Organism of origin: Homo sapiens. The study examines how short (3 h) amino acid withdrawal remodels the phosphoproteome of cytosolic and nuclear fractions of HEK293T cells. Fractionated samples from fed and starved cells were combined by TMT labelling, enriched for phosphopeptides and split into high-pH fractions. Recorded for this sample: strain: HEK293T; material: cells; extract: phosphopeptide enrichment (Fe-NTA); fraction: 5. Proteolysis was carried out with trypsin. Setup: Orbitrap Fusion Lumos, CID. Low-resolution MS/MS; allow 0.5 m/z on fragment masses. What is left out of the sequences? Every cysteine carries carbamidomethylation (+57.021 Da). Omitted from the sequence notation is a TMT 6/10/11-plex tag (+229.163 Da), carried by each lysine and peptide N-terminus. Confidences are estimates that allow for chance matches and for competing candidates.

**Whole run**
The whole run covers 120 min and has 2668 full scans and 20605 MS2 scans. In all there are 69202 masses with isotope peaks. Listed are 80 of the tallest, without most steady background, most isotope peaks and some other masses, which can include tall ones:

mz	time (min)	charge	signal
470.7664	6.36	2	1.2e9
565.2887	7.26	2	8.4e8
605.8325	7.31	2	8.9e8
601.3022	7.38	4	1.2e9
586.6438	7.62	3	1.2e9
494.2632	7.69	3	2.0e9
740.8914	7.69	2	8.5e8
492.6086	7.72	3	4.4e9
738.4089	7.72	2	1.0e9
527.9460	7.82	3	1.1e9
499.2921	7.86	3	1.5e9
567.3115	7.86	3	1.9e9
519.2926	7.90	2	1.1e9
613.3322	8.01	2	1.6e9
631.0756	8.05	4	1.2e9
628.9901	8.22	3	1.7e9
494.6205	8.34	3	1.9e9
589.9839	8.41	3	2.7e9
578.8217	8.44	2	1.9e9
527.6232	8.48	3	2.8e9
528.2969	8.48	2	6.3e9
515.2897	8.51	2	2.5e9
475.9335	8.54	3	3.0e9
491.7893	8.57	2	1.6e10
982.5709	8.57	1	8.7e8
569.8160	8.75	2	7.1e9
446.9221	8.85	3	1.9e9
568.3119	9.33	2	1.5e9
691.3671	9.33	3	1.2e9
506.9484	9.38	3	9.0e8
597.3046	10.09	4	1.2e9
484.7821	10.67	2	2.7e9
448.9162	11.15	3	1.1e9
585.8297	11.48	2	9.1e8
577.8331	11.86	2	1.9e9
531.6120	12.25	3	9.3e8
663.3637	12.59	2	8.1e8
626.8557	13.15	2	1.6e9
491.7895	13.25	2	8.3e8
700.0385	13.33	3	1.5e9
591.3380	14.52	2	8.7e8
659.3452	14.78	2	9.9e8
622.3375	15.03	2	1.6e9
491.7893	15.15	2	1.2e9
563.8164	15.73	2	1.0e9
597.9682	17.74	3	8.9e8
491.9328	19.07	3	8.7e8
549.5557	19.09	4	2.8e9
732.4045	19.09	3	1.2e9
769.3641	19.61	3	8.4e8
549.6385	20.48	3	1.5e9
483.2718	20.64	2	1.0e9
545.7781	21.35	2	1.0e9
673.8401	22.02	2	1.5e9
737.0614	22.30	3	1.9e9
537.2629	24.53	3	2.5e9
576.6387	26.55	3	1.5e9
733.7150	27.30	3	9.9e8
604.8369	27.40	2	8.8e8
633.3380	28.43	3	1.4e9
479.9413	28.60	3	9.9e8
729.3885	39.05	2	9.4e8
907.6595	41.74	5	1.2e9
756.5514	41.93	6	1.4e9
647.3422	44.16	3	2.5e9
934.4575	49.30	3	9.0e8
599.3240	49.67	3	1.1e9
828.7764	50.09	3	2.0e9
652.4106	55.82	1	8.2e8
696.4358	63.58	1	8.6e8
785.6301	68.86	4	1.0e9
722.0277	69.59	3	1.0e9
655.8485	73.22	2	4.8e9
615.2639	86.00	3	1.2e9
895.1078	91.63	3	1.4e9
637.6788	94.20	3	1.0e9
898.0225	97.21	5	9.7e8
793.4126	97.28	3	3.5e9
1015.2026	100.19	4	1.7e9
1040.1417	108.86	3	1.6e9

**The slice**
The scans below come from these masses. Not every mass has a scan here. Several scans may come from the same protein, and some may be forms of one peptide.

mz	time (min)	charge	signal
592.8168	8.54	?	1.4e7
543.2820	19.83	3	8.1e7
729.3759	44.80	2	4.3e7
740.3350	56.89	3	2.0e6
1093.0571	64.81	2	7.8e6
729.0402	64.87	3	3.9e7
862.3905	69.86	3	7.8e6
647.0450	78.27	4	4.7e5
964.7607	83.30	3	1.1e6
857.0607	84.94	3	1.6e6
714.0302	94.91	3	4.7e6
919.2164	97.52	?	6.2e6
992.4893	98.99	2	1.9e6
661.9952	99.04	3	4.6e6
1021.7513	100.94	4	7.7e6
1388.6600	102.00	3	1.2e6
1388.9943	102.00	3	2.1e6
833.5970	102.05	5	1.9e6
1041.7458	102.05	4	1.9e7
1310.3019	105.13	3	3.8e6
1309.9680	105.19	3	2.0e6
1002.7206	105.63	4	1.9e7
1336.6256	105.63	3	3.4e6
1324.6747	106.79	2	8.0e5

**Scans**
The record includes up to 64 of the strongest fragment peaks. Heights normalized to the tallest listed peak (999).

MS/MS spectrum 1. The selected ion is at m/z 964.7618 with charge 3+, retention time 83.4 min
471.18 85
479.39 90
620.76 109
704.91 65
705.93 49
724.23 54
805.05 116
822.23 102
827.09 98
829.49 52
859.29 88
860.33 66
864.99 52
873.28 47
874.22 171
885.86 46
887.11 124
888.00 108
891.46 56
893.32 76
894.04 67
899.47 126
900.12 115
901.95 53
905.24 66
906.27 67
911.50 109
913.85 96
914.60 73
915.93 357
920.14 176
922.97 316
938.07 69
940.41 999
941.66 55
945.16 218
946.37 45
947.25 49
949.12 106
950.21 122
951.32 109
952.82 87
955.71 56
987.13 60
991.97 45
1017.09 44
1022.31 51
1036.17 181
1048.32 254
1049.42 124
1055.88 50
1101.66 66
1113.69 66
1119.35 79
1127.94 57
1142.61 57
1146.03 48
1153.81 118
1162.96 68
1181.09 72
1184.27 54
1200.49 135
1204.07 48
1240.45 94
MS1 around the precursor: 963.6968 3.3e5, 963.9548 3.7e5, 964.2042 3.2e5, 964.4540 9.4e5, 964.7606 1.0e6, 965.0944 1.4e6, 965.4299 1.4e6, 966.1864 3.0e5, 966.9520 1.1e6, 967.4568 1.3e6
First choice: SRSAMDS[+79.9663]PVPASMFAPEPSS[+79.9663]PGAAR
Confidence: possible
Other contenders: SRS[+79.9663]AMDSPVPASMFAPEPSS[+79.9663]PGAAR, unlikely; SRSAMDS[+79.9663]PVPASMFAPEPS[+79.9663]SPGAAR, unlikely; S[+79.9663]RSAMDSPVPASMFAPEPSS[+79.9663]PGAAR, unlikely
Localization is not certain.
From: GTP-binding protein 1 (GTPBP1, O00178)
Marked peaks, taking the likeliest candidate: y5 at 471.18; b9++ or b10-H3PO4++ at 620.76; y8-H3PO4 at 724.23; y8 at 822.23; y16++ at 827.09; b6-H2O or y24+++ at 859.29; b14++ at 887.11; b15-H2O++ at 913.85; y18-H2O++ at 915.93; b15++ at 922.97; b17-H3PO4++ at 987.13; y20-H3PO4++ at 1017.09; b17++ at 1036.17; y10 at 1048.32; y10 isotope at 1049.42; y11 at 1119.35; b19++ at 1127.94; b9-H3PO4 at 1142.61; b9 at 1240.45

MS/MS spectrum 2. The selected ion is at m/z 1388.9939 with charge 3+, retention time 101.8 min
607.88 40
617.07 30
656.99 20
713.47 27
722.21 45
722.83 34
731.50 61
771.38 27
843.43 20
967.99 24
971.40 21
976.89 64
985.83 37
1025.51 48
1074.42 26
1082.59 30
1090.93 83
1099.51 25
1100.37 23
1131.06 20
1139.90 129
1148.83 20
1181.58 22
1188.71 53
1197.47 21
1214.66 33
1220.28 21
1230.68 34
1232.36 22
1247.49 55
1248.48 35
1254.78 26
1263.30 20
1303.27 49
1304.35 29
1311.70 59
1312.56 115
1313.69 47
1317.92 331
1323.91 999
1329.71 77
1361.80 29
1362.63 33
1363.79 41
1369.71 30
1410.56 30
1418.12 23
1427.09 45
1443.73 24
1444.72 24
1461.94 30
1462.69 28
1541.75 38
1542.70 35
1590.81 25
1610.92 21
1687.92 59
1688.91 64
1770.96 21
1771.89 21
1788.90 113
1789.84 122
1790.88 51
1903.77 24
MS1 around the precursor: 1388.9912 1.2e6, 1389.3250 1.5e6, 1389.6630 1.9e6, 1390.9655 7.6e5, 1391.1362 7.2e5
First choice: RKGS[+79.9663]DDDGGDS[+79.9663]PVQDIDTPEVDLYQLQVNTLR with an M+1 precursor
Confidence: confident
From: Histone deacetylase complex subunit SAP30 (SAP30, O75446)
Marked peaks: b7-H3PO4++ at 607.88; b10++ at 771.38; y7 at 843.43; b14-H3PO4++ at 967.99; b15-H3PO4++ at 1025.51; b5 at 1082.59; b6-H3PO4 at 1099.51; b17-H3PO4++ or b26-H2O+++ at 1139.90; b6 at 1197.47; b7-H3PO4 at 1214.66; y22-H3PO4++ at 1263.30; b7 at 1312.56; b7 isotope at 1313.69; y11 at 1362.63; y12 at 1461.94; y13 at 1590.81; y14 at 1687.92; y14 isotope at 1688.91; y15-H2O at 1770.96; y15 at 1788.90; y15 isotope at 1789.84

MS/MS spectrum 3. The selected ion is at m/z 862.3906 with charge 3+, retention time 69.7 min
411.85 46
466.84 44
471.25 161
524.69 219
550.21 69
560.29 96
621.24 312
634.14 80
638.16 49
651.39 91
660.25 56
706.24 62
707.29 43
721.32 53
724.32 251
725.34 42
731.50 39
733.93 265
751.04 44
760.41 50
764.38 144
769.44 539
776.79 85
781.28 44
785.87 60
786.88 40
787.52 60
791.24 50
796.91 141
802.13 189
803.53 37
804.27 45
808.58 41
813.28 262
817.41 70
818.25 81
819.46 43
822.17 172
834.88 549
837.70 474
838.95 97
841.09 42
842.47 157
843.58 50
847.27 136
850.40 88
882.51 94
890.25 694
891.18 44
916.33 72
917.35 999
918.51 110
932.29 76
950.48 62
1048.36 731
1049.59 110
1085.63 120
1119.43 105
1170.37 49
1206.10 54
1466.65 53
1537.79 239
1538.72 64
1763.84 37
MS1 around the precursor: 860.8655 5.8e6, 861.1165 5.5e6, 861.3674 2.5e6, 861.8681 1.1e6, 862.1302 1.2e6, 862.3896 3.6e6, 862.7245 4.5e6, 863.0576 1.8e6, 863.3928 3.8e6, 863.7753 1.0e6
First choice: SAMDSPVPASM[+15.9949]FAPEPSS[+79.9663]PGAAR
Confidence: probable
From: GTP-binding protein 1 (GTPBP1, O00178)
Marked peaks: y8++ at 411.85; y5 at 471.25; y10++ at 524.69; y11++ at 560.29; y6-NH3 or b16+++ at 621.24; b4 or y12++ at 634.14; y6 at 638.16; b11-H2O++ at 651.39; b11++ at 660.25; b5 at 721.32; y8-H3PO4 at 724.32; b12++ at 733.93; y14++ at 751.04; b13-H2O++ at 760.41; b13++ at 769.44; y16-H3PO4++ at 785.87; y8-H2O at 804.27; b6 at 818.25; y8 at 822.17; y16++ at 834.88; b15++ at 882.51; b7 at 917.35; b7 isotope at 918.51; y10-H3PO4 at 950.48; y10 at 1048.36; b9 at 1085.63; y11 at 1119.43; b21++ at 1170.37; b22++ at 1206.10; b12 at 1466.65; b13 at 1537.79; b13 isotope at 1538.72; b15 at 1763.84

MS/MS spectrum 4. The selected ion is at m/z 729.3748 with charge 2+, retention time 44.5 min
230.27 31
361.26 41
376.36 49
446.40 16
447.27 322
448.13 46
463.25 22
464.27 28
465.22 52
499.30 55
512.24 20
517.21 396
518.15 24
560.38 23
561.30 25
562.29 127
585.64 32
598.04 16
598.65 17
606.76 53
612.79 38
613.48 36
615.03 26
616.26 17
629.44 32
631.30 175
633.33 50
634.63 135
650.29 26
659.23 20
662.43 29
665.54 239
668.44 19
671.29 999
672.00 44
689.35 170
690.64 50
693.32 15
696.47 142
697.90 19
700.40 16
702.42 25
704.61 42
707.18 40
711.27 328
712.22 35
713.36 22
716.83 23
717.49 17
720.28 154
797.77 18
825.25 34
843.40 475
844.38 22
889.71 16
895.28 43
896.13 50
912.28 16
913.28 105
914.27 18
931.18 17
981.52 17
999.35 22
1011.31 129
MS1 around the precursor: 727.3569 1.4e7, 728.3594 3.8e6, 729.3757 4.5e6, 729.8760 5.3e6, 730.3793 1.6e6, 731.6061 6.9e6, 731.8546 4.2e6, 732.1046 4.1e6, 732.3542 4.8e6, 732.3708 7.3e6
First choice: MSS[+79.9663]PLADAK
Confidence: confident
From: Nuclear pore complex protein Nup153 (NUP153, P49790)
Marked peaks: b1 at 361.26; y2 at 447.27; b2 at 448.13; b3-H3PO4 at 517.21; b3-H3PO4 isotope at 518.15; y3 at 562.29; b3 at 615.03; y4 at 633.33; b4 at 712.22; parent-H2O++ at 720.28; b5 at 825.25; y6 at 843.40; y6 isotope at 844.38; b7-H3PO4 at 913.28; b7-H3PO4 isotope at 914.27; b7 at 1011.31

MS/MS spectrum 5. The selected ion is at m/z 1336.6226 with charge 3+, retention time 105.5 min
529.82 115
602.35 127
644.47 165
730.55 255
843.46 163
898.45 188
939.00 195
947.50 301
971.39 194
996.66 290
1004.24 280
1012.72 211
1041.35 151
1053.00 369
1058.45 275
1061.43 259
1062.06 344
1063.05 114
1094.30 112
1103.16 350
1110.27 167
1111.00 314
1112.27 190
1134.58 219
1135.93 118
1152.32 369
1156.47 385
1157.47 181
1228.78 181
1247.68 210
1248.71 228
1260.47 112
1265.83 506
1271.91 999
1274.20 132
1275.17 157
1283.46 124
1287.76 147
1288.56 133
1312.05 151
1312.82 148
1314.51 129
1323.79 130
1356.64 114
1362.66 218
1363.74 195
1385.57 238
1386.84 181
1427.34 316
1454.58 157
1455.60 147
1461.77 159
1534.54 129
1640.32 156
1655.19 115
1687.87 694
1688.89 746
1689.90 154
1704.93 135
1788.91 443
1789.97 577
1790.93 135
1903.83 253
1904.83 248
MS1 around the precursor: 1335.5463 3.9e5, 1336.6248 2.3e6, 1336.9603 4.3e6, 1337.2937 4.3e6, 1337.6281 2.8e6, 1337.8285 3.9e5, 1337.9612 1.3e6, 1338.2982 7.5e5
First choice: KGS[+79.9663]DDDGGDS[+79.9663]PVQDIDTPEVDLYQLQVNTLR
Confidence: confident
From: Histone deacetylase complex subunit SAP30 (SAP30, O75446)
Marked peaks: b6-H3PO4++ at 529.82; y5 at 602.35; b2 or b9-H3PO4++ at 644.47; y7 at 843.46; a4 at 898.45; b13++ at 939.00; b14-H3PO4++ at 947.50; y8 at 971.39; b14++ at 996.66; b15-H3PO4++ at 1004.24; b5 at 1041.35; b15++ at 1053.00; b16-H3PO4++ at 1061.43; b17-H3PO4++ at 1112.27; y9 at 1134.58; b6 at 1156.47; b6 isotope at 1157.47; y21++ at 1228.78; y10 at 1247.68; b19++ at 1274.20; y22++ at 1312.05; b20-H2O++ at 1314.51; b20++ at 1323.79; y11 at 1362.66; y11 isotope at 1363.74; b9 at 1385.57; b10-H3PO4 at 1454.58; b10-H3PO4 isotope at 1455.60; y12 at 1461.77; b10-H2O at 1534.54; b26-H3PO4++ at 1655.19; y14 at 1687.87; y14 isotope at 1688.89; y15 at 1788.91; y15 isotope at 1789.97; y16 at 1903.83; y16 isotope at 1904.83

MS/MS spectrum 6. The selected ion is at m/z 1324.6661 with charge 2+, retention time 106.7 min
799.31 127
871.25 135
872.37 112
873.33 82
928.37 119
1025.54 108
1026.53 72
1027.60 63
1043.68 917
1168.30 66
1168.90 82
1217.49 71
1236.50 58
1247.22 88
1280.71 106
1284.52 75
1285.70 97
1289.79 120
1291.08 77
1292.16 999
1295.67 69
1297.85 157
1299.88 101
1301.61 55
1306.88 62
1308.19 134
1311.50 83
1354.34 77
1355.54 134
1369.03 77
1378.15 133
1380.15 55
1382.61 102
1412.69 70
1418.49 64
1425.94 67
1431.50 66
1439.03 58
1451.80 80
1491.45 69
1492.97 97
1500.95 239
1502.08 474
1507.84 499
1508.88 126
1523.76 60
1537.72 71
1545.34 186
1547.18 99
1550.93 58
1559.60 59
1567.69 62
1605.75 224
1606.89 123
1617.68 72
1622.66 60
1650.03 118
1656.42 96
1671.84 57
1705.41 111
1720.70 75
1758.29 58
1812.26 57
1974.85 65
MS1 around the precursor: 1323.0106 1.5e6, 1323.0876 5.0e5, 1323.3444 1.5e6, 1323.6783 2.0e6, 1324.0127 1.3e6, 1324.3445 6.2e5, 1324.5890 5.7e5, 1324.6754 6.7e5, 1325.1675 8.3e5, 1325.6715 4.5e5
First choice: QEALQEDPLES[+79.9663]FNYVLSK
Confidence: possible
Other contenders: QEALQEDPLESFNYVLS[+79.9663]K, possible
Localization is not certain.
From: DNA excision repair protein ERCC-6-like (ERCC6L, Q2NKX8)
Marked peaks, taking the likeliest candidate: b5 at 799.31; b6 at 928.37; b7-H2O at 1025.54; b7 at 1043.68; b9-NH3 at 1236.50; b10 at 1382.61; b11-H3PO4 at 1451.80; y11-H3PO4 at 1507.84; y11 at 1605.75; y11 isotope at 1606.89; y12-H3PO4 at 1622.66; y12 at 1720.70; b15-H3PO4 at 1974.85

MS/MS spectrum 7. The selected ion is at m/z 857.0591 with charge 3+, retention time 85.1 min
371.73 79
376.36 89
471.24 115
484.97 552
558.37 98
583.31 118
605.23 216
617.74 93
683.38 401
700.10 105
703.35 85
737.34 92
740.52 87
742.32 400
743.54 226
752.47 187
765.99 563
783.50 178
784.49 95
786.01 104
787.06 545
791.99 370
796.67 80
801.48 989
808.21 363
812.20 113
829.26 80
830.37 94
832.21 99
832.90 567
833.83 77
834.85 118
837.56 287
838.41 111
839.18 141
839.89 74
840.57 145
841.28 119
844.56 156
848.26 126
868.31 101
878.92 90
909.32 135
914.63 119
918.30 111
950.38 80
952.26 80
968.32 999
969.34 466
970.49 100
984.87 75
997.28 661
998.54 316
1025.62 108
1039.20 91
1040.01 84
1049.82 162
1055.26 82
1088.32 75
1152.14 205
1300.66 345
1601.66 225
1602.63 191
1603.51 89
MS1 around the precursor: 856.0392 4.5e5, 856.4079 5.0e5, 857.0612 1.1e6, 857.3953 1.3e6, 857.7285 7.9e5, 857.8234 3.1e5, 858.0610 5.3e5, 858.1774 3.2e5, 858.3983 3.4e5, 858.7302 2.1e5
First choice: SAMDS[+79.9663]PVPASMFAPEPSSPGAAR
Confidence: likely
Other contenders: S[+79.9663]AMDSPVPASMFAPEPSSPGAAR, unlikely
Localization is not certain.
From: GTP-binding protein 1 (GTPBP1, O00178)
Marked peaks, taking the likeliest candidate: y8++ at 371.73; y5 at 471.24; y10++ at 484.97; y6 at 558.37; b9++ at 583.31; b11-H2O++ at 683.38; y8 at 742.32; b13-H3PO4++ at 752.47; b12++ at 765.99; y16++ at 787.06; b13++ at 801.48; b15++ at 914.63; y10-H2O at 950.38; y10 or y19++ at 968.32; b7 at 997.28; b18++ or b19-H3PO4++ at 1049.82; b13 at 1601.66; b13 isotope at 1602.63

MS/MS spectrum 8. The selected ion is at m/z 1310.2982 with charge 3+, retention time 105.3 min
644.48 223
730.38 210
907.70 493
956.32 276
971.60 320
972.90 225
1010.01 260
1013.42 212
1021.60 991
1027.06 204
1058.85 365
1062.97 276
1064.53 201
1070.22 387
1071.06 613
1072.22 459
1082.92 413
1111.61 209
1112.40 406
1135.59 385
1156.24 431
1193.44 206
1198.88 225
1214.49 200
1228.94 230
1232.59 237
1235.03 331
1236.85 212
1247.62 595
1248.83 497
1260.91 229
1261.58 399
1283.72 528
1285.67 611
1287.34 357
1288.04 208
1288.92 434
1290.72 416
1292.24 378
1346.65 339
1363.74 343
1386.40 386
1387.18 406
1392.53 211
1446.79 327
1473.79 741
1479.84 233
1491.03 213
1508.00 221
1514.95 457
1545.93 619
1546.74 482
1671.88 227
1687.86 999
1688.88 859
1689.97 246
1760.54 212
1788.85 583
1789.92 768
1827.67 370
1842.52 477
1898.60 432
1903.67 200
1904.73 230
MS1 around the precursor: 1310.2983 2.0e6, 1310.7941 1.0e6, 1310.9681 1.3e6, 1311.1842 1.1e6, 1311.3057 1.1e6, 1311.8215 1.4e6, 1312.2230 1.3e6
First choice: KGSDDDGGDS[+79.9663]PVQDIDTPEVDLYQLQVNTLR with an M+1 precursor
Confidence: unlikely
Other contenders: KGS[+79.9663]DDDGGDSPVQDIDTPEVDLYQLQVN[+0.9840]TLR, unlikely; KGS[+79.9663]DDDGGDSPVQDIDTPEVDLYQ[+0.9840]LQVNTLR, unlikely; KGS[+79.9663]DDDGGDSPVQDIDTPEVDLYQLQ[+0.9840]VNTLR, unlikely
From: Histone deacetylase complex subunit SAP30 (SAP30, O75446)
Marked peaks, taking the likeliest candidate: b2 at 644.48; y6 at 730.38; b14-H3PO4++ at 907.70; b14++ at 956.32; y8 at 971.60; b15++ at 1013.42; b16-H3PO4++ at 1021.60; b16++ at 1070.22; y21++ at 1228.94; y10 at 1247.62; b20++ at 1283.72; b21-H3PO4++ at 1292.24; y14 at 1687.86; y14 isotope at 1688.88; y15 at 1788.85; y15 isotope at 1789.92; y16 at 1903.67; y16 isotope at 1904.73

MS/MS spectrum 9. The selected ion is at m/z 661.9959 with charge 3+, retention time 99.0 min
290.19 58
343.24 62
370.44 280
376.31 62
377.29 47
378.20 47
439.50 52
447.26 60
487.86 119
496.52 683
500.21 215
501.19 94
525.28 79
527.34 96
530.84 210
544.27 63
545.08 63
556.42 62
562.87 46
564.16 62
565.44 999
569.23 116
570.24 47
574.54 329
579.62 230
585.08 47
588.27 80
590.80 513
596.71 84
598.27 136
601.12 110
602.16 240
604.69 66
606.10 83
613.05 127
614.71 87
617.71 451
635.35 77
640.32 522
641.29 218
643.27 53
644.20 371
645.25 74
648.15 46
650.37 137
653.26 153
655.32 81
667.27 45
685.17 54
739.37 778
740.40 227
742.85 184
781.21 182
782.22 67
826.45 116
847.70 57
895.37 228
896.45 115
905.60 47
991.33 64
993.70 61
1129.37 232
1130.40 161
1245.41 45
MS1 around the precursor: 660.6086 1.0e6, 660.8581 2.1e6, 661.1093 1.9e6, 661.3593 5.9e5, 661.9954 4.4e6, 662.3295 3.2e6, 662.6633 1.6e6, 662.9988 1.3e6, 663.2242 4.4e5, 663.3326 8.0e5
First choice: IPSIVSS[+79.9663]PLNS[+79.9663]PLDR
Confidence: confident
From: Nuclear pore complex protein Nup153 (NUP153, P49790)
Marked peaks: y2 at 290.19; b1 at 343.24; y8-H3PO4++ at 447.26; y8++ at 496.52; y4 at 500.21; y4 isotope at 501.19; b3 at 527.34; y9-H3PO4++ at 530.84; y5-H3PO4 at 569.23; y5-H3PO4 isotope at 570.24; y10-H3PO4++ at 574.54; y9++ at 579.62; b9++ at 602.16; b4 at 640.32; b4 isotope at 641.29; b10-H2O++ at 650.37; y5 at 667.27; b5 at 739.37; b5 isotope at 740.40; b11++ or b12-H3PO4++ at 742.85; y6 at 781.21; y6 isotope at 782.22; b6 at 826.45; b7-H3PO4 at 895.37; b7-H3PO4 isotope at 896.45; b14++ at 905.60; y8 at 991.33; y10 at 1245.41

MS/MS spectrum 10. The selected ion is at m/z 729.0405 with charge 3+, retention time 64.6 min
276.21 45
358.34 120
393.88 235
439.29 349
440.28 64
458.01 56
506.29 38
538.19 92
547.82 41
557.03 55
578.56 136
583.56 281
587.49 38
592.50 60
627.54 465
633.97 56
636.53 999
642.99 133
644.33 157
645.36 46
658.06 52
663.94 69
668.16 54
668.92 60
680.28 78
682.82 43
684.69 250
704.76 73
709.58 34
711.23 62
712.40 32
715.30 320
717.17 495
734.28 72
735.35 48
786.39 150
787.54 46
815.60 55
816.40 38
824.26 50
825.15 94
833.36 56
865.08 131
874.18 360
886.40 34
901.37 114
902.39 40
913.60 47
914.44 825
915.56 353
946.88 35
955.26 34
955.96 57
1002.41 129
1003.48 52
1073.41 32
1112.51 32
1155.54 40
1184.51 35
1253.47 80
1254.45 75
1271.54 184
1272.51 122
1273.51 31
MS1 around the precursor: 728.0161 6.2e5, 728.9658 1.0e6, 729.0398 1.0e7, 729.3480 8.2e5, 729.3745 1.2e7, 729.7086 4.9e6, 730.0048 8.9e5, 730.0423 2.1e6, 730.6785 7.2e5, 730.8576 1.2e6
First choice: IDSVAAQPTATS[+79.9663]PVVYTR
Confidence: probable
From: Nuclear pore complex protein Nup153 (NUP153, P49790)
Marked peaks: y2 at 276.21; b5++ at 358.34; b6++ at 393.88; y3 at 439.29; y4 at 538.19; b9-H2O++ at 547.82; b10-H2O++ at 583.56; y11++ at 636.53; b11++ at 642.99; b4 at 644.33; b4 isotope at 645.36; b5 at 715.30; b12-H2O++ at 717.17; y6 at 734.28; b6 at 786.39; b6 isotope at 787.54; b15-H3PO4++ at 825.15; b15-H2O++ at 865.08; b15++ at 874.18; y7 at 901.37; y7 isotope at 902.39; b7 at 914.44; b7 isotope at 915.56; y8 at 1002.41; y8 isotope at 1003.48; y9 at 1073.41; b9 at 1112.51; y11 at 1271.54; y11 isotope at 1272.51

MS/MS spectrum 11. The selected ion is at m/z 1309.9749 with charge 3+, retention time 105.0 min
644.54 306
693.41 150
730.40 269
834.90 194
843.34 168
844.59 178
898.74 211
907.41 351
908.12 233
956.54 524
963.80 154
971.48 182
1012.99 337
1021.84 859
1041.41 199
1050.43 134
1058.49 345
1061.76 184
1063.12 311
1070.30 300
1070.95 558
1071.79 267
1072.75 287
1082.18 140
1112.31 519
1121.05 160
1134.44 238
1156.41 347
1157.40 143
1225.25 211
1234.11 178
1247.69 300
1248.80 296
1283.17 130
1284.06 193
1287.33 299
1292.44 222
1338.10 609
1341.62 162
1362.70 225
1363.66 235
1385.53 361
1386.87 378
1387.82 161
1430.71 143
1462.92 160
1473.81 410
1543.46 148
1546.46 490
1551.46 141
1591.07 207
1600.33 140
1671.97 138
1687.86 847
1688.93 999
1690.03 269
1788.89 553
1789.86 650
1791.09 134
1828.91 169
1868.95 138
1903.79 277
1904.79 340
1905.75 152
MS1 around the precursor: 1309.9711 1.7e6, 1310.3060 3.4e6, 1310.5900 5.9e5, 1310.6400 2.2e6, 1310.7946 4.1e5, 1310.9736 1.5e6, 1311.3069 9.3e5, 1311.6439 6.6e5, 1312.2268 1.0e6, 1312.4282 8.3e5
First choice: KGSDDDGGDS[+79.9663]PVQDIDTPEVDLYQLQVNTLR
Confidence: possible
Other contenders: KGS[+79.9663]DDDGGDSPVQDIDTPEVDLYQLQVNTLR, possible
Localization is not certain.
From: Histone deacetylase complex subunit SAP30 (SAP30, O75446)
Marked peaks, taking the likeliest candidate: b2 at 644.54; y6 at 730.40; b12++ at 834.90; y7 at 843.34; y14++ at 844.59; b13++ at 898.74; b14-H3PO4++ at 907.41; b14++ at 956.54; y8 at 971.48; b15++ at 1012.99; b16-H3PO4++ at 1021.84; b6-H2O at 1058.49; b16++ at 1070.95; y9 at 1134.44; b19-H2O++ at 1225.25; b19++ at 1234.11; y10 at 1247.69; y10 isotope at 1248.80; b20++ at 1284.06; b21-H3PO4++ at 1292.44; y11 at 1362.70; y11 isotope at 1363.66; b24++ at 1543.46; y14 at 1687.86; y14 isotope at 1688.93; y15 at 1788.89; y15 isotope at 1789.86; y16 at 1903.79; y16 isotope at 1904.79

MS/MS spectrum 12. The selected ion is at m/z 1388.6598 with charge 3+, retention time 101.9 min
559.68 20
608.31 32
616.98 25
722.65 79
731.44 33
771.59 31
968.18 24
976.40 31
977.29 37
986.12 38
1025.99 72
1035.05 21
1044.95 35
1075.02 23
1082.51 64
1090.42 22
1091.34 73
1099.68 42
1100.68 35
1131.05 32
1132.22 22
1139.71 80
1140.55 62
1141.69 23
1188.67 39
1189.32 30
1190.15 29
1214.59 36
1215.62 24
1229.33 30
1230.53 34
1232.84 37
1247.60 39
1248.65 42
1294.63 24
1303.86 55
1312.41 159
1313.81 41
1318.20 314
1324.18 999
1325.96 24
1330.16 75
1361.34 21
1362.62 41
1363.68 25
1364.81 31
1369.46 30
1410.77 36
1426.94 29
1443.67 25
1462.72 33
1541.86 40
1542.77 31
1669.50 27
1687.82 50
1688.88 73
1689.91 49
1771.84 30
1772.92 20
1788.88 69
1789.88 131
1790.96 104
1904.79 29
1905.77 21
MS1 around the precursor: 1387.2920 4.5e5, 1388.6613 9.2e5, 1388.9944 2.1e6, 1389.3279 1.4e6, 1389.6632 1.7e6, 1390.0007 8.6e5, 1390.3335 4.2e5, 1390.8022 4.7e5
Compared with scan 5, this peptide measures about 156.11 Da heavier. Shared peaks include that scan's y10, y11, y14 and y15.
First choice: RKGS[+79.9663]DDDGGDS[+79.9663]PVQDIDTPEVDLYQLQVNTLR
Confidence: probable
From: Histone deacetylase complex subunit SAP30 (SAP30, O75446)
Marked peaks: y12++ at 731.44; b5 at 1082.51; b6-H3PO4 at 1099.68; b6-H3PO4 isotope at 1100.68; b17-H3PO4++ or b26-H2O+++ at 1139.71; b7-H3PO4 at 1214.59; b7-H3PO4 isotope at 1215.62; y10 at 1247.60; b7-H2O at 1294.63; y22++ or b7 at 1312.41; y11 at 1362.62; y11 isotope at 1363.68; y14 at 1687.82; y15-NH3 at 1771.84; y15-NH3 isotope at 1772.92; y15 at 1788.88; b13 at 1904.79; b13 isotope at 1905.77

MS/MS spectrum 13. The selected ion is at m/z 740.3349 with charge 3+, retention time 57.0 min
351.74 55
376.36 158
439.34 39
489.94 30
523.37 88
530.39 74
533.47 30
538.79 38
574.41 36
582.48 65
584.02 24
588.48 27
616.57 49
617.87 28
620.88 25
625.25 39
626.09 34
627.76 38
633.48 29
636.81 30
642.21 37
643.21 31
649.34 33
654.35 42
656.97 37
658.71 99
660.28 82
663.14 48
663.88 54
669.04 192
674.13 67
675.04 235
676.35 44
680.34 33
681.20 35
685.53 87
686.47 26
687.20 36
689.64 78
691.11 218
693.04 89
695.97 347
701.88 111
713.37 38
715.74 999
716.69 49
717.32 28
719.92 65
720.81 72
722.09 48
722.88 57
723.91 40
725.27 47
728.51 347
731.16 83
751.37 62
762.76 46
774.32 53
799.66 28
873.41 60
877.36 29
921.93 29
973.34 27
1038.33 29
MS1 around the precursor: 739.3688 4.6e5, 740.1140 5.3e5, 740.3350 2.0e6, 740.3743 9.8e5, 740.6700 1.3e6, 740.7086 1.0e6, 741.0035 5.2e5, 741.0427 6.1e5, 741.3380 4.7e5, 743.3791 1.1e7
First choice: VQM[+15.9949]TS[+79.9663]PSSTGS[+79.9663]PMFK
Confidence: possible
Other contenders: VQM[+15.9949]TS[+79.9663]PSST[+79.9663]GSPMFK, unlikely; VQM[+15.9949]T[+79.9663]SPSSTGS[+79.9663]PMFK, unlikely; VQM[+15.9949]TS[+79.9663]PSS[+79.9663]TGSPMFK, unlikely
Localization is not certain.
From: Nuclear pore complex protein Nup153 (NUP153, P49790)
Marked peaks, taking the likeliest candidate: y1 at 376.36; y2 at 523.37; y7++ at 538.79; y3 at 654.35; y4 at 751.37

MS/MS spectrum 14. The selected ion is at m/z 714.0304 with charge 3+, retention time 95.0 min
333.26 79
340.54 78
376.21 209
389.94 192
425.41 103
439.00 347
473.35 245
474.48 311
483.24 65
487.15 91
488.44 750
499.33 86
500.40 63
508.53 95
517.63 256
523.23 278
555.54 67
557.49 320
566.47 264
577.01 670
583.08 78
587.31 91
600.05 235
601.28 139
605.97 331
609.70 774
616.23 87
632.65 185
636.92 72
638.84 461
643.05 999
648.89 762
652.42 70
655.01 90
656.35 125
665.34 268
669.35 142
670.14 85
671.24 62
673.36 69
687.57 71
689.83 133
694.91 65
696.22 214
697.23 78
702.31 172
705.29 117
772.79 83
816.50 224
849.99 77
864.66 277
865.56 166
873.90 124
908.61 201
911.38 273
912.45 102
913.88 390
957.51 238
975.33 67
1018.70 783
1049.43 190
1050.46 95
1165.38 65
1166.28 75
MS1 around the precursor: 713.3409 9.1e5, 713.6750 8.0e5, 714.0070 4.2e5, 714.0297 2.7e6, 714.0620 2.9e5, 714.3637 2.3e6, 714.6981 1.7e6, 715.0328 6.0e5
First choice: RIPS[+79.9663]IVSS[+79.9663]PLNSPLDR
Confidence: likely
Other contenders: RIPS[+79.9663]IVS[+79.9663]SPLNSPLDR, unlikely
Localization is not certain.
From: Nuclear pore complex protein Nup153 (NUP153, P49790)
Marked peaks, taking the likeliest candidate: b4-H3PO4++ at 333.26; b5-H3PO4++ at 389.94; b5++ at 439.00; b6++ at 488.44; b2 at 499.33; b8-H3PO4++ at 566.47; y5 at 587.31; b9-H2O++ at 655.01; b4-H3PO4 at 665.34; y12++ at 689.83; y13++ or y14-H3PO4++ at 772.79; y8 at 911.38; y8 isotope at 912.45; b6-H2O at 957.51; y10 at 1165.38

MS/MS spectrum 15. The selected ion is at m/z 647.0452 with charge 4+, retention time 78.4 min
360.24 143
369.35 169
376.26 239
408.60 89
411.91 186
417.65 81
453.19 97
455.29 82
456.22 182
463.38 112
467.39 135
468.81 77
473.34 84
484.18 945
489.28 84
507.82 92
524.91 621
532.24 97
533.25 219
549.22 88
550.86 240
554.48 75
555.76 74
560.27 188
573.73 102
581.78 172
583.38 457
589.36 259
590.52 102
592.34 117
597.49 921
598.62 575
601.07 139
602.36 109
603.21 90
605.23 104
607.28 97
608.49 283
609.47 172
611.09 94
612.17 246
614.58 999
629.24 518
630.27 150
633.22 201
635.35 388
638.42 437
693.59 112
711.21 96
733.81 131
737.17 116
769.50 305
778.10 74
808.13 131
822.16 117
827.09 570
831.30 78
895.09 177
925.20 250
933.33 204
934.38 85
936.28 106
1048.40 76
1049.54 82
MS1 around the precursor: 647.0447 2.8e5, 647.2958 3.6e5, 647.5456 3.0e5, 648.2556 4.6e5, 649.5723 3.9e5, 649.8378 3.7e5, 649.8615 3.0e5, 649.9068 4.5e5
Same neutral mass as scan 3, at another charge, but 9 min later. A modification may sit on another residue here, which would move the fragments between the two sites. Recurring here: scan 3's b13++, y6, y8, y8++, y10, y10++ and y11++.
First choice: SAM[+15.9949]DSPVPASMFAPEPSS[+79.9663]PGAAR
Confidence: likely
Other contenders: SAM[+15.9949]DSPVPASMFAPEPS[+79.9663]SPGAAR, unlikely
Localization is not certain.
From: GTP-binding protein 1 (GTPBP1, O00178)
Marked peaks, taking the likeliest candidate: a2 at 360.24; y8++ at 411.91; y10++ at 524.91; y11++ at 560.27; y6 at 638.42; b12++ or y14-H2O++ at 733.81; b13++ at 769.50; y16-H3PO4++ at 778.10; y8 at 822.16; y16++ at 827.09; y18++ at 925.20; b7 or y9-H2O at 933.33; y10 at 1048.40

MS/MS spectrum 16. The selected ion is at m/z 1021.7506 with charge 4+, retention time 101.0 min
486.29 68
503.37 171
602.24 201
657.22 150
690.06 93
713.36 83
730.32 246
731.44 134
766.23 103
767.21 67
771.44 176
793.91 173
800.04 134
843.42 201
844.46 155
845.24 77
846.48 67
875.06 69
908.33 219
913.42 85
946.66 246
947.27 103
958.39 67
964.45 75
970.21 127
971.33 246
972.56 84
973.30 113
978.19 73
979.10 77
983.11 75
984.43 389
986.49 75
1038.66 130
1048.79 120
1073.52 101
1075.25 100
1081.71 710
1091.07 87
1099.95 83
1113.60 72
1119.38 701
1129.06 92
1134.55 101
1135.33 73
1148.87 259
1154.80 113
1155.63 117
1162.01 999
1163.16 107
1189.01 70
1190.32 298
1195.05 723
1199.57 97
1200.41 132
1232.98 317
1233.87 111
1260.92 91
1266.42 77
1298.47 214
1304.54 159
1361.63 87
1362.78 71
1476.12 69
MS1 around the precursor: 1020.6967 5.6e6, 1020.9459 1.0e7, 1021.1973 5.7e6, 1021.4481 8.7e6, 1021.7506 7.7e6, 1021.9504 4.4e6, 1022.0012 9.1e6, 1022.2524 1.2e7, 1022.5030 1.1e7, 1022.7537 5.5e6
Compared with scan 5, the neutral mass is about 76.13 Da heavier. Recurring here: that scan's y5, y7, y8 and y9. Moved by the same mass, divided by the ion's charge: that scan's b15++ to 1091.07 (b16++ here), b20++ to 1361.63 (b21++ here).
First choice: RKGSDDDGGDS[+79.9663]PVQDIDTPEVDLYQLQVNTLR
Confidence: likely
Other contenders: RKGS[+79.9663]DDDGGDSPVQDIDTPEVDLYQLQVNTLR, unlikely; RKGSDDDGGDSPVQDIDT[+79.9663]PEVDLYQLQVNTLR, unlikely
Localization is not certain.
From: Histone deacetylase complex subunit SAP30 (SAP30, O75446)
Marked peaks, taking the likeliest candidate: y4 at 503.37; y5 at 602.24; y6-NH3 at 713.36; y6 at 730.32; y6 isotope at 731.44; b17+++ or b11-H3PO4++ at 766.23; y7 at 843.42; b21+++ at 908.33; b22+++ at 946.66; y8 at 971.33; b23+++ or b5-H2O at 984.43; b24+++ at 1038.66; b16++ at 1091.07; y9 at 1134.55; b17++ at 1148.87; b28-H3PO4+++ or b27+++ at 1162.01; b28+++ at 1195.05; b30+++ at 1266.42; b21++ at 1361.63

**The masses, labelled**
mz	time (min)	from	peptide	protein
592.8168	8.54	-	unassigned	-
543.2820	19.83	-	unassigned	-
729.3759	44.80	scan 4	MSS[+79.9663]PLADAK	NUP153
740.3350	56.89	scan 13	VQM[+15.9949]TS[+79.9663]PSSTGS[+79.9663]PMFK (site uncertain)	NUP153
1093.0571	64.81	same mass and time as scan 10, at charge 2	IDSVAAQPTATS[+79.9663]PVVYTR	NUP153
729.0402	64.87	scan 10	IDSVAAQPTATS[+79.9663]PVVYTR	NUP153
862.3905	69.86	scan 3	SAMDSPVPASM[+15.9949]FAPEPSS[+79.9663]PGAAR	GTPBP1
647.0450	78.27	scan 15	SAM[+15.9949]DSPVPASMFAPEPSS[+79.9663]PGAAR (site uncertain)	GTPBP1
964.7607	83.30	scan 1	SRSAMDS[+79.9663]PVPASMFAPEPSS[+79.9663]PGAAR (site uncertain)	GTPBP1
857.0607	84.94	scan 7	SAMDS[+79.9663]PVPASMFAPEPSSPGAAR (site uncertain)	GTPBP1
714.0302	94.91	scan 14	RIPS[+79.9663]IVSS[+79.9663]PLNSPLDR (site uncertain)	NUP153
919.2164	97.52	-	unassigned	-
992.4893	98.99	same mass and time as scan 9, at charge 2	IPSIVSS[+79.9663]PLNS[+79.9663]PLDR	NUP153
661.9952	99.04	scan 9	IPSIVSS[+79.9663]PLNS[+79.9663]PLDR	NUP153
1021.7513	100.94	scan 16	RKGSDDDGGDS[+79.9663]PVQDIDTPEVDLYQLQVNTLR (site uncertain)	SAP30
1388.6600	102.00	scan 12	RKGS[+79.9663]DDDGGDS[+79.9663]PVQDIDTPEVDLYQLQVNTLR	SAP30
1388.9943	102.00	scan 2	RKGS[+79.9663]DDDGGDS[+79.9663]PVQDIDTPEVDLYQLQVNTLR with an M+1 precursor	SAP30
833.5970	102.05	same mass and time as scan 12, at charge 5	RKGS[+79.9663]DDDGGDS[+79.9663]PVQDIDTPEVDLYQLQVNTLR	SAP30
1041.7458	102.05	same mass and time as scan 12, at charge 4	RKGS[+79.9663]DDDGGDS[+79.9663]PVQDIDTPEVDLYQLQVNTLR	SAP30
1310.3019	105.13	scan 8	KGSDDDGGDS[+79.9663]PVQDIDTPEVDLYQLQVNTLR with an M+1 precursor (modification uncertain)	SAP30
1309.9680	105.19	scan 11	KGSDDDGGDS[+79.9663]PVQDIDTPEVDLYQLQVNTLR (site uncertain)	SAP30
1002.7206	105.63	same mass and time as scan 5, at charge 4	KGS[+79.9663]DDDGGDS[+79.9663]PVQDIDTPEVDLYQLQVNTLR	SAP30
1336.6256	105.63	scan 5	KGS[+79.9663]DDDGGDS[+79.9663]PVQDIDTPEVDLYQLQVNTLR	SAP30
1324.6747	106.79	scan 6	QEALQEDPLES[+79.9663]FNYVLSK (site uncertain)	ERCC6L

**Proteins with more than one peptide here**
- Scans 1, 3, 7 and 15: 2 peptides of GTP-binding protein 1 (GTPBP1, O00178). These scans cover residues 6-30 of its 669 residues.
- Scans 2, 5, 8, 11, 12 and 16: 2 peptides of Histone deacetylase complex subunit SAP30 (SAP30, O75446). These scans cover residues 128-159 of its 220 residues.
- Scans 4, 9, 10, 13 and 14: 5 peptides of Nuclear pore complex protein Nup153 (NUP153, P49790). These scans cover residues 318-342, 512-526 and 622-639 of its 1475 residues.